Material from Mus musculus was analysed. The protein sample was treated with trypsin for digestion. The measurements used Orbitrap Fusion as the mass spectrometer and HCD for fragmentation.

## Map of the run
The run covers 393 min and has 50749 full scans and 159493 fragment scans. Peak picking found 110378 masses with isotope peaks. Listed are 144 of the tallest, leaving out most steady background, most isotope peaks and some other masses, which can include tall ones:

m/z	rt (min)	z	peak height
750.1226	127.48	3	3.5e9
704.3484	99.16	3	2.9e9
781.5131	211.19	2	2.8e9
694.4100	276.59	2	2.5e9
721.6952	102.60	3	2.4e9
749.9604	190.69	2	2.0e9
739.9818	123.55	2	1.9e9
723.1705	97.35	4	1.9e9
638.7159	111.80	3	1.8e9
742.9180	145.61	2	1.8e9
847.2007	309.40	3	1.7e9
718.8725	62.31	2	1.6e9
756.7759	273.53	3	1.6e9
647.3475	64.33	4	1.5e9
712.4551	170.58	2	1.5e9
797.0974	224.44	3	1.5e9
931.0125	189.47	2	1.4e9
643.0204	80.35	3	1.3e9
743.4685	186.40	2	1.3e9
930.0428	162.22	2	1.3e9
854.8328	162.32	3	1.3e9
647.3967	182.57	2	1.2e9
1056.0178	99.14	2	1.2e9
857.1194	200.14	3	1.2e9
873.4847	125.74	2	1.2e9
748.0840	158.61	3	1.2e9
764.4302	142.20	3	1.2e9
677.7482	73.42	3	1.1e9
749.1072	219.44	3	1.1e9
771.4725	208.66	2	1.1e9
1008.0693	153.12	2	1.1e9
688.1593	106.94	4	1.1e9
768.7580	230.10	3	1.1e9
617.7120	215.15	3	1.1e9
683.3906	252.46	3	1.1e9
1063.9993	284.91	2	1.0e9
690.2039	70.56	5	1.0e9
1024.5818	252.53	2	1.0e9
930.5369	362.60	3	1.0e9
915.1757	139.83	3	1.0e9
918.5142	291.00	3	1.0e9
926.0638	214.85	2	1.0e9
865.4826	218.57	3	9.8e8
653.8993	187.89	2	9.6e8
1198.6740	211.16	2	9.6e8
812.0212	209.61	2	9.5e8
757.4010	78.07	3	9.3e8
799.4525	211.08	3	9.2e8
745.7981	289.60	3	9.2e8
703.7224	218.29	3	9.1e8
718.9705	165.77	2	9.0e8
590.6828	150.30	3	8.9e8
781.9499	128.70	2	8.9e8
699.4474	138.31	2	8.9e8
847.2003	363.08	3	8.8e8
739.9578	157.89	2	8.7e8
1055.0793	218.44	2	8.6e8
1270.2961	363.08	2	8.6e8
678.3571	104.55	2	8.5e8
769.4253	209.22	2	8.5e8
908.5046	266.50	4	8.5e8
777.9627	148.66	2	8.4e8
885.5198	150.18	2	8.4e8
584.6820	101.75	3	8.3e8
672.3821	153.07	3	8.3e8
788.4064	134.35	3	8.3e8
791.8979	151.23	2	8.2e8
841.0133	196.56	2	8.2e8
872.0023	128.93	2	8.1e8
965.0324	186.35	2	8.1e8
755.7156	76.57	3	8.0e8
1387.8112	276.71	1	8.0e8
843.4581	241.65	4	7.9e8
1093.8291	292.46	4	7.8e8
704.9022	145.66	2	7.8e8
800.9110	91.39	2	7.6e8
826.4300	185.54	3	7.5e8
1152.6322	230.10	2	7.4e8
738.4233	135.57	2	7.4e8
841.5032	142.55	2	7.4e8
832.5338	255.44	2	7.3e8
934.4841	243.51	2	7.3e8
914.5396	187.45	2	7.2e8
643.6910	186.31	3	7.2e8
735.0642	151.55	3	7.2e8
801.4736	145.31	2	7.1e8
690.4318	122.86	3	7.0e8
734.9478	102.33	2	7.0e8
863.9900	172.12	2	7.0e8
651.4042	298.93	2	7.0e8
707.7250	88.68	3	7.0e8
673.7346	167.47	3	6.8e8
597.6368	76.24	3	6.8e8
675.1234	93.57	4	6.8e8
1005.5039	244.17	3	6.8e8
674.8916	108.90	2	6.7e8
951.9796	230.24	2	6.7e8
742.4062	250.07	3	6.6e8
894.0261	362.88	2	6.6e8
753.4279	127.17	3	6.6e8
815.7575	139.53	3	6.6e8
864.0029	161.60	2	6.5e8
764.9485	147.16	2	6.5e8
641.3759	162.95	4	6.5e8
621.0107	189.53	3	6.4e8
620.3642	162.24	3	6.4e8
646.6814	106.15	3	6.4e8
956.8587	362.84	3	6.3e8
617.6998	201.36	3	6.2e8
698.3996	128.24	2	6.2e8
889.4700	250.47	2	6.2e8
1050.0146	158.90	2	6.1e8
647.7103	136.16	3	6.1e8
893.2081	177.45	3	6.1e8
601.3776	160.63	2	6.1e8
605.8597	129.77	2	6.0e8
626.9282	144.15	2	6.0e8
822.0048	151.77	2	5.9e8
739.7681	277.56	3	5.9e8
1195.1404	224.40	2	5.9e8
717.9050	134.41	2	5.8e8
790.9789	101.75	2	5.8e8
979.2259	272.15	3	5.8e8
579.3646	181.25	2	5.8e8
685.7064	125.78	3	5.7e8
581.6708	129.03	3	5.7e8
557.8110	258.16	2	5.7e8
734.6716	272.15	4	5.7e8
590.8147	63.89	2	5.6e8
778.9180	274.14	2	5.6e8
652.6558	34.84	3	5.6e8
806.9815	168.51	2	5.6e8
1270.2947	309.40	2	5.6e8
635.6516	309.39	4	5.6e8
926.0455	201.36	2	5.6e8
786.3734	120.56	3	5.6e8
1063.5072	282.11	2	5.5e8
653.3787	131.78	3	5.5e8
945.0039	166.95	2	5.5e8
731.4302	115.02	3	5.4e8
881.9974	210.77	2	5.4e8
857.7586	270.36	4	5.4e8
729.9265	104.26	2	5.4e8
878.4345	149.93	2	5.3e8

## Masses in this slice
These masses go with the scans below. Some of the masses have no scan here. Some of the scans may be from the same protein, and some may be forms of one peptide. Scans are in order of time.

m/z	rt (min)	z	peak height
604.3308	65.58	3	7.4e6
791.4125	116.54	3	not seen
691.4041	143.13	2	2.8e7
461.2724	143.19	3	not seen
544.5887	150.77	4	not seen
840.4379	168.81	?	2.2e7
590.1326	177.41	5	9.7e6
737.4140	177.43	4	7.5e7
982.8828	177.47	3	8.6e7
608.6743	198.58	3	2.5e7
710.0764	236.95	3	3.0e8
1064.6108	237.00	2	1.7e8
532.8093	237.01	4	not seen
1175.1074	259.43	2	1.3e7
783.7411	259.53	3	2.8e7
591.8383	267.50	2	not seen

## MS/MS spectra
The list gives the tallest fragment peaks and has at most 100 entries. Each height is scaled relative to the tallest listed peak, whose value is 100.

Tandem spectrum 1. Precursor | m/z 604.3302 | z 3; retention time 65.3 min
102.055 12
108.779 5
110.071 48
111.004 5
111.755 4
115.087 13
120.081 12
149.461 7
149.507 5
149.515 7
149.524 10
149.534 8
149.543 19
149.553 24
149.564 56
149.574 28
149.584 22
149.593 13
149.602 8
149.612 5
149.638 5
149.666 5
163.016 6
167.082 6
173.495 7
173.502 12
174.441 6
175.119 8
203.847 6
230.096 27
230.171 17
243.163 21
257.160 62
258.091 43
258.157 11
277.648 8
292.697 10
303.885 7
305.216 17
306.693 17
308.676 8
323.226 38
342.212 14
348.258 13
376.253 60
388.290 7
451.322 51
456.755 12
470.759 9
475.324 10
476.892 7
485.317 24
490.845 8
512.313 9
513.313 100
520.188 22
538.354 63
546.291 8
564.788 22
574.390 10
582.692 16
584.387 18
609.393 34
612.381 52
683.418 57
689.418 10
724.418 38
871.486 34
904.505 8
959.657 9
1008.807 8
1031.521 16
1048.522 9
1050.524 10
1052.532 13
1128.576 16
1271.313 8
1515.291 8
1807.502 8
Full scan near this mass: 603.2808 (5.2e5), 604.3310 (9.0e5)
Shortlist: {"(+304.21)-AHVAPC(+57.02)FDASK(+304.21)": "near certain, 99%"}
Protein: Filamin-A (Flna, Q8BTM8)
Ions assigned: y1 +K(+304.21) = 451.322 | y2 +S = 538.354 | y3 +A = 609.393 | y4 +D = 724.418 | y5 +F = 871.486 | y6 +C(+57.02) = 1031.521 | y7 +P = 1128.576 | y7^2+ = 564.788 | b1 +(+304.21)-A = 376.253 | b2 +H = 513.313 | b2^2+ = 257.160 | b3 +V = 612.381 | b3^2+ = 306.693 | b4 +A = 683.418 | b4^2+ = 342.212 | b6^2+ +PC(+57.02) = 470.759 | a1 = 348.258 | a2 = 485.317 | a3 = 584.387 | internal PC(+57.02)-28 = 230.096 | internal PC(+57.02) = 258.091 | internal PC(+57.02)FD = 520.188 | imm H = 110.071 | imm F = 120.081 | intact tag = 305.216

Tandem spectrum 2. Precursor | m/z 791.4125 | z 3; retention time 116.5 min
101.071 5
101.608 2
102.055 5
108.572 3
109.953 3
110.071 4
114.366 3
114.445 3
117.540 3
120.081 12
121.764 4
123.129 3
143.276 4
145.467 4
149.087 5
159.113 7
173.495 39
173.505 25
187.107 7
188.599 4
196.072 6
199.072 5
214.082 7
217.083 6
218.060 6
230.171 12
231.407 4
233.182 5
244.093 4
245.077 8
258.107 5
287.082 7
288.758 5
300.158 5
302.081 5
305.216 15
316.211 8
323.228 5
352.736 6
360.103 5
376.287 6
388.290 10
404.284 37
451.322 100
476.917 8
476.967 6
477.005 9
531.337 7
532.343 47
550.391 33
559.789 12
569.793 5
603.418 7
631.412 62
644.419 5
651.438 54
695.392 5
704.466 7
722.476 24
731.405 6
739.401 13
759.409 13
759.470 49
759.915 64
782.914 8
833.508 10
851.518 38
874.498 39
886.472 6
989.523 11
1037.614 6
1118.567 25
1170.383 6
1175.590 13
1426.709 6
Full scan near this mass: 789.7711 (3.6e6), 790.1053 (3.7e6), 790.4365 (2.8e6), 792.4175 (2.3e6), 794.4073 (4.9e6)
Shortlist: {"(+304.21)-VQVQDN(+0.98)EGC(+57.02)SVEATVK(+304.21)": "near certain, 99%"}
Protein: Filamin-A (Flna, Q8BTM8)
Ions assigned: y1 +K(+304.21) = 451.322 | y2 +V = 550.391 | y3 +T = 651.438 | y4 +A = 722.476 | y5 +E = 851.518 | y7 +SV = 1037.614 | b1 +(+304.21)-V = 404.284 | b2 +Q = 532.343 | b3 +V = 631.412 | b4 +Q = 759.470 | b5 +D = 874.498 | b6 +N(+0.98) = 989.523 | b7 +E = 1118.567 | b8 +G = 1175.590 | y4-18 = 704.466 | y4-18^2+ = 352.736 | y5-18 = 833.508 | a1 = 376.287 | a3 = 603.418 | internal SV-28 = 159.113 | internal SV = 187.107 | internal N(+0.98)E-28 = 217.083 | internal GC(+57.02) = 218.060 | internal QD = 244.093 | internal N(+0.98)E = 245.077 | internal VEA = 300.158 | internal DN(+0.98)E = 360.103 | imm Q = 101.071 | imm E = 102.055 | intact tag = 305.216

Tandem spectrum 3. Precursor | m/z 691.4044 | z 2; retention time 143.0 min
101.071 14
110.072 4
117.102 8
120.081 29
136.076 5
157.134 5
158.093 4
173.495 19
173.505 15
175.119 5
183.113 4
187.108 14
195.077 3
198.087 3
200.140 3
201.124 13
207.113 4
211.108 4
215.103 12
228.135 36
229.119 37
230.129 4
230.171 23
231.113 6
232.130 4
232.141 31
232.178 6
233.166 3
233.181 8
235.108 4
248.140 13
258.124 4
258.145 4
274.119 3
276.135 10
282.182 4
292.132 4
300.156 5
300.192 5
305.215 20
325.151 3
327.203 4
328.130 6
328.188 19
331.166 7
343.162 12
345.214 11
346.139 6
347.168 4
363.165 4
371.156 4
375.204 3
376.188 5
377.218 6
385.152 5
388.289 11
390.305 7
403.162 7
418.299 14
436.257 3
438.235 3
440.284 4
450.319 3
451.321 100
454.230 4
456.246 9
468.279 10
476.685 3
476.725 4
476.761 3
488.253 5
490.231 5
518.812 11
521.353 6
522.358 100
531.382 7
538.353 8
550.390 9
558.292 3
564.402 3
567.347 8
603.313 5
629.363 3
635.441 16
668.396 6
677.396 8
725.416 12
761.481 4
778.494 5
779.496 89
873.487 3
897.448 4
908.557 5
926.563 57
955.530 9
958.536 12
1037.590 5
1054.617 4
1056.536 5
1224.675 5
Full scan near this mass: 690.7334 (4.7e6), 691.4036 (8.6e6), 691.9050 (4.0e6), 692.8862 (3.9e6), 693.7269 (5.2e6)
Shortlist: {"LDVQFSGLAK(+304.21)": "near certain, 99%"}
Protein: Filamin-A (Flna, Q8BTM8)
Ions assigned: y1 +K(+304.21) = 451.321 | y2 +A = 522.358 | y3 +L = 635.441 | y5 +SG = 779.496 | y6 +F = 926.563 | y7 +Q = 1054.617 | b2 +LD = 229.119 | b3 +V = 328.188 | b4 +Q = 456.246 | b5 +F = 603.313 | y5-18 = 761.481 | y6-18 = 908.557 | y7-17 = 1037.590 | y7-18^2+ = 518.812 | b2-18 = 211.108 | b4-18 = 438.235 | a2 = 201.124 | a3 = 300.192 | internal DV-28 = 187.108 | internal VQ-28 = 200.140 | internal FS-28 = 207.113 | internal DV = 215.103 | internal VQ = 228.135 | internal FS = 235.108 | internal QF-28 = 248.140 | internal SGL = 258.145 | internal FSG-18 = 274.119 | internal QF = 276.135 | internal FSG = 292.132 | internal DVQ = 343.162 | internal QFS = 363.165 | internal VQF = 375.204 | internal DVQF = 490.231 | imm Q = 101.071 | imm F = 120.081 | intact tag = 305.215

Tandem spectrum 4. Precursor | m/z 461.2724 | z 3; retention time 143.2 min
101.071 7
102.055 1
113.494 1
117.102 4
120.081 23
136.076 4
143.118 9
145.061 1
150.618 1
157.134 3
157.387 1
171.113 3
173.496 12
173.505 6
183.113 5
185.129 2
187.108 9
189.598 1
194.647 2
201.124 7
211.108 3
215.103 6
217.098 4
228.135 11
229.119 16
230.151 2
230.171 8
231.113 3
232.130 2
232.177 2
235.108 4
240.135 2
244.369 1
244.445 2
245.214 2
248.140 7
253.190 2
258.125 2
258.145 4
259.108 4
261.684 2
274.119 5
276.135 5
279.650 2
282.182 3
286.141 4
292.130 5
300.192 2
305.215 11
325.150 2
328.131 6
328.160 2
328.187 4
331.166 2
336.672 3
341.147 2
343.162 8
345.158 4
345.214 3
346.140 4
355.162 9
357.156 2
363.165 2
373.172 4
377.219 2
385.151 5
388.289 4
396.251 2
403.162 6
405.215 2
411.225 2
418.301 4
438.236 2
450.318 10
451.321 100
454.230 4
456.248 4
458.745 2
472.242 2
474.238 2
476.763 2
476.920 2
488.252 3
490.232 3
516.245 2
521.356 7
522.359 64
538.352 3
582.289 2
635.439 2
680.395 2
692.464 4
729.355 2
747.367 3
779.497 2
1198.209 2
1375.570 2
Same neutral mass as scan 3, at another charge and at about the same time. The peaks in common include that scan's b2, b3, b4, y1, y2, y3 and y5.
Shortlist: {"LDVQFSGLAK(+304.21)": "near certain, 99%"}
Protein: Filamin-A (Flna, Q8BTM8)
Ions assigned: y1 +K(+304.21) = 451.321 | y2 +A = 522.359 | y2^2+ = 261.684 | y3 +L = 635.439 | y4 +G = 692.464 | y5 +S = 779.497 | b2 +LD = 229.119 | b3 +V = 328.187 | b4 +Q = 456.248 | b7 +FSG = 747.367 | b2-18 = 211.108 | b4-18 = 438.236 | b7-18 = 729.355 | a2 = 201.124 | a3 = 300.192 | internal GL-28 = 143.118 | internal SG = 145.061 | internal LA-28 = 157.134 | internal GL = 171.113 | internal LA = 185.129 | internal DV-28 = 187.108 | internal DV = 215.103 | internal FS-18 = 217.098 | internal VQ = 228.135 | internal FS = 235.108 | internal SGL-18 = 240.135 | internal QF-28 = 248.140 | internal SGL = 258.145 | internal FSG-18 = 274.119 | internal QF = 276.135 | internal FSG = 292.130 | internal DVQ = 343.162 | internal QFS-18 = 345.158 | internal QFS = 363.165 | internal FSGL = 405.215 | internal DVQF = 490.232 | imm Q = 101.071 | imm F = 120.081 | intact tag = 305.215

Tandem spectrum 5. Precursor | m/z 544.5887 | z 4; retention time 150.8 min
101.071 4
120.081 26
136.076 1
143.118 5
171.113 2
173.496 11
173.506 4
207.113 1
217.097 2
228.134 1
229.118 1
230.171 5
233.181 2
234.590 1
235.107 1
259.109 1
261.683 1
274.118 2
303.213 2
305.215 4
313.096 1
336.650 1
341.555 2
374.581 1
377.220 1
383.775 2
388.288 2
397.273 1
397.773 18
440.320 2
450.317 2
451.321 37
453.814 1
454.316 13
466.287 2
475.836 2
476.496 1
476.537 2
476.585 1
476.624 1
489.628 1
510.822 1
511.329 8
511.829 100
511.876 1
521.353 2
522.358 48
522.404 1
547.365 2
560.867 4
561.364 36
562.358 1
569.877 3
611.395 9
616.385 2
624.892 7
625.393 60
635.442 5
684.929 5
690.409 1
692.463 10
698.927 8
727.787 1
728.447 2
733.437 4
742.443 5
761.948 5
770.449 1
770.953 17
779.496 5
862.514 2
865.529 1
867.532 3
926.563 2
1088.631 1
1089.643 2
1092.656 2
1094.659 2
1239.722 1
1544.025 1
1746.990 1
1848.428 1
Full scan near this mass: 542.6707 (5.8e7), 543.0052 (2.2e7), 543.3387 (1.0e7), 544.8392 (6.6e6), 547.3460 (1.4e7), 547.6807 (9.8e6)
Relative to scan 4, the neutral mass is about 793.53 Da heavier. The peaks in common include that scan's y1, y2, y2^2+, y3, y4 and y5.
Shortlist: {"(+304.21)-GK(+304.21)LDVQFSGLAK(+304.21)": "near certain, 99%"}
Protein: Filamin-A (Flna, Q8BTM8)
Ions assigned: y1 +K(+304.21) = 451.321 | y2 +A = 522.358 | y2^2+ = 261.683 | y3 +L = 635.442 | y4 +G = 692.463 | y5 +S = 779.496 | y6 +F = 926.563 | b2^2+ +(+304.21)-GK(+304.21) = 397.773 | b3^2+ +L = 454.316 | b4^2+ +D = 511.829 | b5^2+ +V = 561.364 | b6^2+ +Q = 625.393 | b7^2+ +F = 698.927 | b8^2+ +S = 742.443 | b9^2+ +G = 770.953 | b6-18^2+ = 616.385 | b7-17^2+ = 690.409 | b8-18^2+ = 733.437 | b9-18^2+ = 761.948 | internal GL-28 = 143.118 | internal GL = 171.113 | internal FS-28 = 207.113 | internal FS-18 = 217.097 | internal VQ = 228.134 | internal LD = 229.118 | internal FS = 235.107 | imm Q = 101.071 | imm F = 120.081 | intact tag = 305.215

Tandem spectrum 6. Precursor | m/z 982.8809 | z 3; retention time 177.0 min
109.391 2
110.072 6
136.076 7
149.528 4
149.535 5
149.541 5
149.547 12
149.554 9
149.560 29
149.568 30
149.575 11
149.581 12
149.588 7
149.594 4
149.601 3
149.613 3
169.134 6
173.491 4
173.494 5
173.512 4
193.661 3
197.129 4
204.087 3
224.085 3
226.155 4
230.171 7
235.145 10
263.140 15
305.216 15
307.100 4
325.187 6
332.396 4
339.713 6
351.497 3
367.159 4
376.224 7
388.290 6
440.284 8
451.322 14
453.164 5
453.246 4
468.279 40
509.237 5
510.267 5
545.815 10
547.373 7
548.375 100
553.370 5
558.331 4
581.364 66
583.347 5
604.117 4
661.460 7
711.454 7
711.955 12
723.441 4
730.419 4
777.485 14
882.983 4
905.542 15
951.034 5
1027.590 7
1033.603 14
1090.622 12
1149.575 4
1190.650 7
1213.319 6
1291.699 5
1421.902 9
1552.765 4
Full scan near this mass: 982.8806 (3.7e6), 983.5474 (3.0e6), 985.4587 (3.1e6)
Shortlist: {"(+304.21)-YIPVQQGPVGVNVTYGGDHIPK(+304.21)": "near certain, 99%"}
Protein: Filamin-A (Flna, Q8BTM8)
Ions assigned: y1 +K(+304.21) = 451.322 | y2 +P = 548.375 | y3 +I = 661.460 | y7 = 1027.590 | y8 +Y = 1190.650 | y9 +T = 1291.699 | b1 +(+304.21)-Y = 468.279 | b2 +I = 581.364 | b4 +PV = 777.485 | b5 +Q = 905.542 | b6 +Q = 1033.603 | b7 +G = 1090.622 | a1 = 440.284 | a2 = 553.370 | internal PV-28 = 169.134 | internal PV = 197.129 | internal PVQ = 325.187 | internal PVQQ = 453.246 | internal PVQQG = 510.267 | imm H = 110.072 | imm Y = 136.076 | intact tag = 305.216

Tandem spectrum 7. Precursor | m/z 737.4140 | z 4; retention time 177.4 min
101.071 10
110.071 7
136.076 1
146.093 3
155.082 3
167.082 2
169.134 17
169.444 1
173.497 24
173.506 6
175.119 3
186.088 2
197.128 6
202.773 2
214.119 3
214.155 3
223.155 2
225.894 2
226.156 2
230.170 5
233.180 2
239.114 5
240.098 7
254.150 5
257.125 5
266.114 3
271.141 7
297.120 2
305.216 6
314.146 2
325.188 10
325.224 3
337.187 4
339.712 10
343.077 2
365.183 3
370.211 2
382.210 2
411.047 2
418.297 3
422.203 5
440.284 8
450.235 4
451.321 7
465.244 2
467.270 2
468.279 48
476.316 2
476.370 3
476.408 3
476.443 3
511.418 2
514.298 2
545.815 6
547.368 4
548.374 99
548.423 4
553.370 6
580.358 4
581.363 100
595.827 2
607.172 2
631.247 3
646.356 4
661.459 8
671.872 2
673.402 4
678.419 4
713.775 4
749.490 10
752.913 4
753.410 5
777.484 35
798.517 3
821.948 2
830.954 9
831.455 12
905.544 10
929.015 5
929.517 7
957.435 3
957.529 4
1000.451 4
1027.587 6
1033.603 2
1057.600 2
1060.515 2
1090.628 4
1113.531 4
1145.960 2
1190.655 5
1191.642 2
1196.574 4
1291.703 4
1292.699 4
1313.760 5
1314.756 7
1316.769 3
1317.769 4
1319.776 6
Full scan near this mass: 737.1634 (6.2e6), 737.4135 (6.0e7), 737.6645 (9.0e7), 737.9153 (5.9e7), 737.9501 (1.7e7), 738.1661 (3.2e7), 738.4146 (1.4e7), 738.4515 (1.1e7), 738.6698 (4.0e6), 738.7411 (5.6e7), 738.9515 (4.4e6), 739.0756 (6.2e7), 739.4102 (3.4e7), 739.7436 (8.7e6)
The same neutral mass as scan 6, at another charge and at about the same time. The peaks in common include that scan's b6, b7, y1, y2, y3, y7, y8 and y9.
Shortlist: {"(+304.21)-YIPVQQGPVGVNVTYGGDHIPK(+304.21)": "near certain, 99%"}
Protein: Filamin-A (Flna, Q8BTM8)
Ions assigned: y1 +K(+304.21) = 451.321 | y2 +P = 548.374 | y3 +I = 661.459 | y4 +H = 798.517 | y7 +GGD = 1027.587 | y7^2+ = 514.298 | y8 +Y = 1190.655 | y8^2+ = 595.827 | y9 +T = 1291.703 | y9^2+ = 646.356 | y11^2+ +NV = 752.913 | y13^2+ +GV = 830.954 | y15^2+ +PV = 929.015 | y16^2+ +G = 957.529 | b1 +(+304.21)-Y = 468.279 | b2 +I = 581.363 | b3 +P = 678.419 | b4 +V = 777.484 | b5 +Q = 905.544 | b6 +Q = 1033.603 | b7 +G = 1090.628 | y13-18^2+ = 821.948 | a1 = 440.284 | a2 = 553.370 | a4 = 749.490 | internal GP = 155.082 | internal PV-28 = 169.134 | internal QG = 186.088 | internal PV = 197.128 | internal VN = 214.119 | internal GPV = 254.150 | internal QQ = 257.125 | internal GVN = 271.141 | internal QQG = 314.146 | internal PVQ = 325.188 | internal VGVN = 370.211 | internal QGPV = 382.210 | imm Q = 101.071 | imm H = 110.071 | imm Y = 136.076 | intact tag = 305.216 | y11^2+ isotope = 753.410 | y13^2+ isotope = 831.455 | y15^2+ isotope = 929.517 | y9 isotope = 1292.699

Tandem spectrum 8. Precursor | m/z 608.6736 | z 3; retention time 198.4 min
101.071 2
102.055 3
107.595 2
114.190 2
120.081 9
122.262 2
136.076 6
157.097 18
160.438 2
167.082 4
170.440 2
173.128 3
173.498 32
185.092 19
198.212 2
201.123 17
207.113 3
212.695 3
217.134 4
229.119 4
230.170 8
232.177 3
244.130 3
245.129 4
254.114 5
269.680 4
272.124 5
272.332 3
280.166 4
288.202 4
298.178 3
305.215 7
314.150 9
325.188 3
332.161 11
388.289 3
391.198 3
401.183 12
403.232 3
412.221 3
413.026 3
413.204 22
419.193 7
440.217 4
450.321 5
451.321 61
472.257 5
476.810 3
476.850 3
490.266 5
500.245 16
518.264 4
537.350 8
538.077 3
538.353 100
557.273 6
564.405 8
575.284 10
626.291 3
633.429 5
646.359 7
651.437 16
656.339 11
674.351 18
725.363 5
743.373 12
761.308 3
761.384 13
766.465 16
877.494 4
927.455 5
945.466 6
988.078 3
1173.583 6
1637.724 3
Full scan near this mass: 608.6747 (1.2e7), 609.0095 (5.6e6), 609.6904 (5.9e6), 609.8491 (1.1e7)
Shortlist: {"SPFSVGVSPSLDLSK(+304.21)": "near certain, 99%"}
Protein: Filamin-A (Flna, Q8BTM8)
Ions assigned: y1 +K(+304.21) = 451.321 | y2 +S = 538.353 | y2^2+ = 269.680 | y3 +L = 651.437 | y4 +D = 766.465 | b2 +SP = 185.092 | b3 +F = 332.161 | b4 +S = 419.193 | b5 +V = 518.264 | b6 +G = 575.284 | b7 +V = 674.351 | b8 +S = 761.384 | b10 +PS = 945.466 | b12 +LD = 1173.583 | y3-18 = 633.429 | b2-18 = 167.082 | b3-18 = 314.150 | b4-18 = 401.183 | b6-18 = 557.273 | b7-18 = 656.339 | b8-18 = 743.373 | b10-18 = 927.455 | a2 = 157.097 | a4 = 391.198 | a5 = 490.266 | a7 = 646.359 | internal SL-28 = 173.128 | internal SL = 201.123 | internal PF-28 = 217.134 | internal LD = 229.119 | internal SVG = 244.130 | internal PF = 245.129 | internal SPS-18 = 254.114 | internal SPS = 272.124 | internal PSL-18 = 280.166 | internal PSL = 298.178 | internal PSLD = 413.204 | imm F = 120.081 | intact tag = 305.215

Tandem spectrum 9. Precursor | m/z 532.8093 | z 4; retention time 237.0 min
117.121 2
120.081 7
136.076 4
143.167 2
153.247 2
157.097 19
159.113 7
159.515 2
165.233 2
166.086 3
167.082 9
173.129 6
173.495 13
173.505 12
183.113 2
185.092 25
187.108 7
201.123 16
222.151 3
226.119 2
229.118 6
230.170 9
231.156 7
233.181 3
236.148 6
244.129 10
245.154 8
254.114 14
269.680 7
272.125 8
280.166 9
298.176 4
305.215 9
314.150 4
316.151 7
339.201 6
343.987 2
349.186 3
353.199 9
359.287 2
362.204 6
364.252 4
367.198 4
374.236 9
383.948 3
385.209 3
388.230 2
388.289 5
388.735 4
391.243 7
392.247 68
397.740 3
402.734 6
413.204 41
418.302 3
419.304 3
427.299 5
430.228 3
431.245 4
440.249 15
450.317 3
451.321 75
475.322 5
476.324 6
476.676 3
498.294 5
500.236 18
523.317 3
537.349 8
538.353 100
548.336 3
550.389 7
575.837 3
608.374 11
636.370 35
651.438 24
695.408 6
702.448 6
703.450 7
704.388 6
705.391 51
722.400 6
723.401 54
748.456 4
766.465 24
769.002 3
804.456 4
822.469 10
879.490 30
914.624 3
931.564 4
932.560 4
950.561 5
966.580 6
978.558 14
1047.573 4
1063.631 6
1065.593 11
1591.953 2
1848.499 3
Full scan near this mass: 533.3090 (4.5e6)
Compared with scan 8, this peptide measures about 304.21 Da heavier. Recurring here: that scan's y1, y2, y2^2+, y3 and y4. Moved by the same mass: that scan's b3 to 636.370, b4 to 723.401, b5 to 822.469, b6 to 879.490, b7 to 978.558.
Shortlist: {"(+304.21)-SPFSVGVSPSLDLSK(+304.21)": "near certain, 99%"}
Protein: Filamin-A (Flna, Q8BTM8)
Ions assigned: y1 +K(+304.21) = 451.321 | y2 +S = 538.353 | y2^2+ = 269.680 | y3 +L = 651.438 | y4 +D = 766.465 | y6 +SL = 966.580 | y7 +P = 1063.631 | y8^2+ +S = 575.837 | b1 +(+304.21)-S = 392.247 | b3 +PF = 636.370 | b4 +S = 723.401 | b5 +V = 822.469 | b6 +G = 879.490 | b7 +V = 978.558 | b8 +S = 1065.593 | y4-18 = 748.456 | y7-18^2+ = 523.317 | b4-18 = 705.391 | b5-18 = 804.456 | b8-18 = 1047.573 | a1 = 364.252 | a3 = 608.374 | a4 = 695.408 | a7 = 950.561 | internal VG = 157.097 | internal SV-28 = 159.113 | internal SP-18 = 167.082 | internal SL-28 = 173.129 | internal SL-18 = 183.113 | internal SP = 185.092 | internal SV = 187.108 | internal SL = 201.123 | internal SVG-18 = 226.119 | internal LD = 229.118 | internal SVG = 244.129 | internal SPS-18 = 254.114 | internal SPS = 272.125 | internal PSL-18 = 280.166 | internal PSL = 298.176 | internal SLD = 316.151 | internal SPSL = 385.209 | internal PSLD = 413.204 | imm F = 120.081 | intact tag = 305.215

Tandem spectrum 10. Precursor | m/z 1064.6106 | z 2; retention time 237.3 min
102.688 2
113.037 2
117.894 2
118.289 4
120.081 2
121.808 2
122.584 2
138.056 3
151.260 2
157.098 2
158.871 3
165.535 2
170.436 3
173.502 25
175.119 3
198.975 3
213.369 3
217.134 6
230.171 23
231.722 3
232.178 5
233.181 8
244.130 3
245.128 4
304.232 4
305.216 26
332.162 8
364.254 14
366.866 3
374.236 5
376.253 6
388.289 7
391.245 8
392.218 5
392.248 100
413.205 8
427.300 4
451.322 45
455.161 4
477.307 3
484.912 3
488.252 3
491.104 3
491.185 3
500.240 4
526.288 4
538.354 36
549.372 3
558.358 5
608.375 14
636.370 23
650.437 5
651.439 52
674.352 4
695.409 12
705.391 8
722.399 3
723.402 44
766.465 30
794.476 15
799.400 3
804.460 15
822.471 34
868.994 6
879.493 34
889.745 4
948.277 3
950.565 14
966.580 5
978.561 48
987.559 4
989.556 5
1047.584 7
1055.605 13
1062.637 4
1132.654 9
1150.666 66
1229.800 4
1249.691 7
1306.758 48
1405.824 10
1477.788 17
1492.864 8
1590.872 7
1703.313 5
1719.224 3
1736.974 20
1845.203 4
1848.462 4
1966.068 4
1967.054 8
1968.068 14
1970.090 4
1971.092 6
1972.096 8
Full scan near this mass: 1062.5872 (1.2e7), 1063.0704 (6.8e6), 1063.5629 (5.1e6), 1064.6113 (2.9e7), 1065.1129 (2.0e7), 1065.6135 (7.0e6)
The same neutral mass as scan 9, in a different charge state and at about the same time. The peaks in common include scan 9's b5, b6, b7, y1, y2, y3, y4 and y6.
Shortlist: {"(+304.21)-SPFSVGVSPSLDLSK(+304.21)": "near certain, 99%"}
Protein: Filamin-A (Flna, Q8BTM8)
Ions assigned: y1 +K(+304.21) = 451.322 | y2 +S = 538.354 | y3 +L = 651.439 | y4 +D = 766.465 | y6 +SL = 966.580 | y8 +SP = 1150.666 | y10 +GV = 1306.758 | y11 +V = 1405.824 | y12 +S = 1492.864 | y14 +PF = 1736.974 | y14^2+ = 868.994 | b1 +(+304.21)-S = 392.248 | b3 +PF = 636.370 | b4 +S = 723.402 | b5 +V = 822.471 | b6 +G = 879.493 | b7 +V = 978.561 | b12 = 1477.788 | b13 +L = 1590.872 | y8-18 = 1132.654 | b4-18 = 705.391 | b5-18 = 804.460 | b8-18 = 1047.584 | a1 = 364.254 | a3 = 608.375 | a4 = 695.409 | a5 = 794.476 | a7 = 950.565 | prec-18^2+ = 1055.605 | internal VG = 157.098 | internal PF-28 = 217.134 | internal SVG = 244.130 | internal PF = 245.128 | internal PFS = 332.162 | internal PSLD = 413.205 | internal PFSVG = 488.252 | internal PSLDL = 526.288 | imm F = 120.081 | intact tag = 305.216

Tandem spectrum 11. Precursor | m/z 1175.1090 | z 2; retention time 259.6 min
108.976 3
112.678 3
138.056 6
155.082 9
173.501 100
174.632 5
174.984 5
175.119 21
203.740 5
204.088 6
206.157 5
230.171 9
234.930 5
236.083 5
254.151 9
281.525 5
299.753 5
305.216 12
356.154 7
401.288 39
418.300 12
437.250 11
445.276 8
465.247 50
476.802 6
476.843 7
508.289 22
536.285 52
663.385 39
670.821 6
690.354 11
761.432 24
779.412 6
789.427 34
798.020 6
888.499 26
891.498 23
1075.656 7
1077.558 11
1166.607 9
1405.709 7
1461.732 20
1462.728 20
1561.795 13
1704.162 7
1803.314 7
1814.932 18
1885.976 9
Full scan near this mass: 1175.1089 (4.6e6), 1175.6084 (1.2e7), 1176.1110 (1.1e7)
Shortlist: {"(+304.21)-C(+57.02)APGVVGPTEADIDFDIIR": "near certain, 99%"}
Protein: Filamin-A (Flna, Q8BTM8)
Ions assigned: y1 +R = 175.119 | y3 +II = 401.288 | y5 +FD = 663.385 | y7 +ID = 891.498 | y9 +AD = 1077.558 | y13 = 1461.732 | b1 +(+304.21)-C(+57.02) = 465.247 | b2 +A = 536.285 | b4 +PG = 690.354 | b5 +V = 789.427 | b6 +V = 888.499 | a1 = 437.250 | a2 = 508.289 | a5 = 761.432 | prec-17^2+ = 1166.607 | internal PG = 155.082 | internal PGV = 254.151 | intact tag = 305.216 | y13 isotope = 1462.728

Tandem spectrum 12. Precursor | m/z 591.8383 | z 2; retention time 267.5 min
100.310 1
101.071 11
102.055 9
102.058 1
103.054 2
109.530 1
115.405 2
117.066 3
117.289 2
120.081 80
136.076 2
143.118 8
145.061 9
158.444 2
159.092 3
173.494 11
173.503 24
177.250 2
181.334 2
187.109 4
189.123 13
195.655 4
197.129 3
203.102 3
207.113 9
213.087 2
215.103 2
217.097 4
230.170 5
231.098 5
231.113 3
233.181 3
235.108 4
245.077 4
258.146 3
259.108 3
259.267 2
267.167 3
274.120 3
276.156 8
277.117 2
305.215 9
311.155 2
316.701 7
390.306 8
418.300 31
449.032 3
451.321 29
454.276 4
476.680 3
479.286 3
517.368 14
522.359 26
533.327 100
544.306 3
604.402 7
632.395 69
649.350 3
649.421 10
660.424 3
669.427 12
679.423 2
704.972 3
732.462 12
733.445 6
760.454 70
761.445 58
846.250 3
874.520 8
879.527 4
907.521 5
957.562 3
Shortlist: {"(+304.21)-LDVQFSGL": "near certain, 98%"}
Protein: Filamin-A (Flna, Q8BTM8)
Ions assigned: y2 +GL = 189.123 | y3 +S = 276.156 | b1 +(+304.21)-L = 418.300 | b2 +D = 533.327 | b3 +V = 632.395 | b4 +Q = 760.454 | b5 +F = 907.521 | y3-18 = 258.146 | a1 = 390.306 | a3 = 604.402 | a4 = 732.462 | a5 = 879.527 | internal SG-28 = 117.066 | internal SG = 145.061 | internal DV-28 = 187.109 | internal FS-28 = 207.113 | internal DV = 215.103 | internal FS-18 = 217.097 | internal FS = 235.108 | imm Q = 101.071 | imm F = 120.081 | intact tag = 305.215

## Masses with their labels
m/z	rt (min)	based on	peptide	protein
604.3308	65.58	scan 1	(+304.21)-AHVAPC(+57.02)FDASK(+304.21)	Flna
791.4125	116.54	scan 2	(+304.21)-VQVQDN(+0.98)EGC(+57.02)SVEATVK(+304.21)	Flna
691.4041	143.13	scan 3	LDVQFSGLAK(+304.21)	Flna
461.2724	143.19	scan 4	LDVQFSGLAK(+304.21)	Flna
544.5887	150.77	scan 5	(+304.21)-GK(+304.21)LDVQFSGLAK(+304.21)	Flna
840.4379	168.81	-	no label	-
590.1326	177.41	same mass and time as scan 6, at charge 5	(+304.21)-YIPVQQGPVGVNVTYGGDHIPK(+304.21)	Flna
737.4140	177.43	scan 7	(+304.21)-YIPVQQGPVGVNVTYGGDHIPK(+304.21)	Flna
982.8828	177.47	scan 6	(+304.21)-YIPVQQGPVGVNVTYGGDHIPK(+304.21)	Flna
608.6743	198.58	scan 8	SPFSVGVSPSLDLSK(+304.21)	Flna
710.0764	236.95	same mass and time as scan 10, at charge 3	(+304.21)-SPFSVGVSPSLDLSK(+304.21)	Flna
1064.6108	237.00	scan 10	(+304.21)-SPFSVGVSPSLDLSK(+304.21)	Flna
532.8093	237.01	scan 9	(+304.21)-SPFSVGVSPSLDLSK(+304.21)	Flna
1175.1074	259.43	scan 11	(+304.21)-C(+57.02)APGVVGPTEADIDFDIIR	Flna
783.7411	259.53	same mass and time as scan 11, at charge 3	(+304.21)-C(+57.02)APGVVGPTEADIDFDIIR	Flna
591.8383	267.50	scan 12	(+304.21)-LDVQFSGL	Flna

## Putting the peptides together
- Scans 1, 2, 3, 4, 5, 6, 7, 8, 9, 10, 11 and 12: 8 peptides of Filamin-A (Flna, Q8BTM8). These scans cover residues 709-724, 810-828, 905-916, 937-973 and 1152-1162 of its 2647 residues.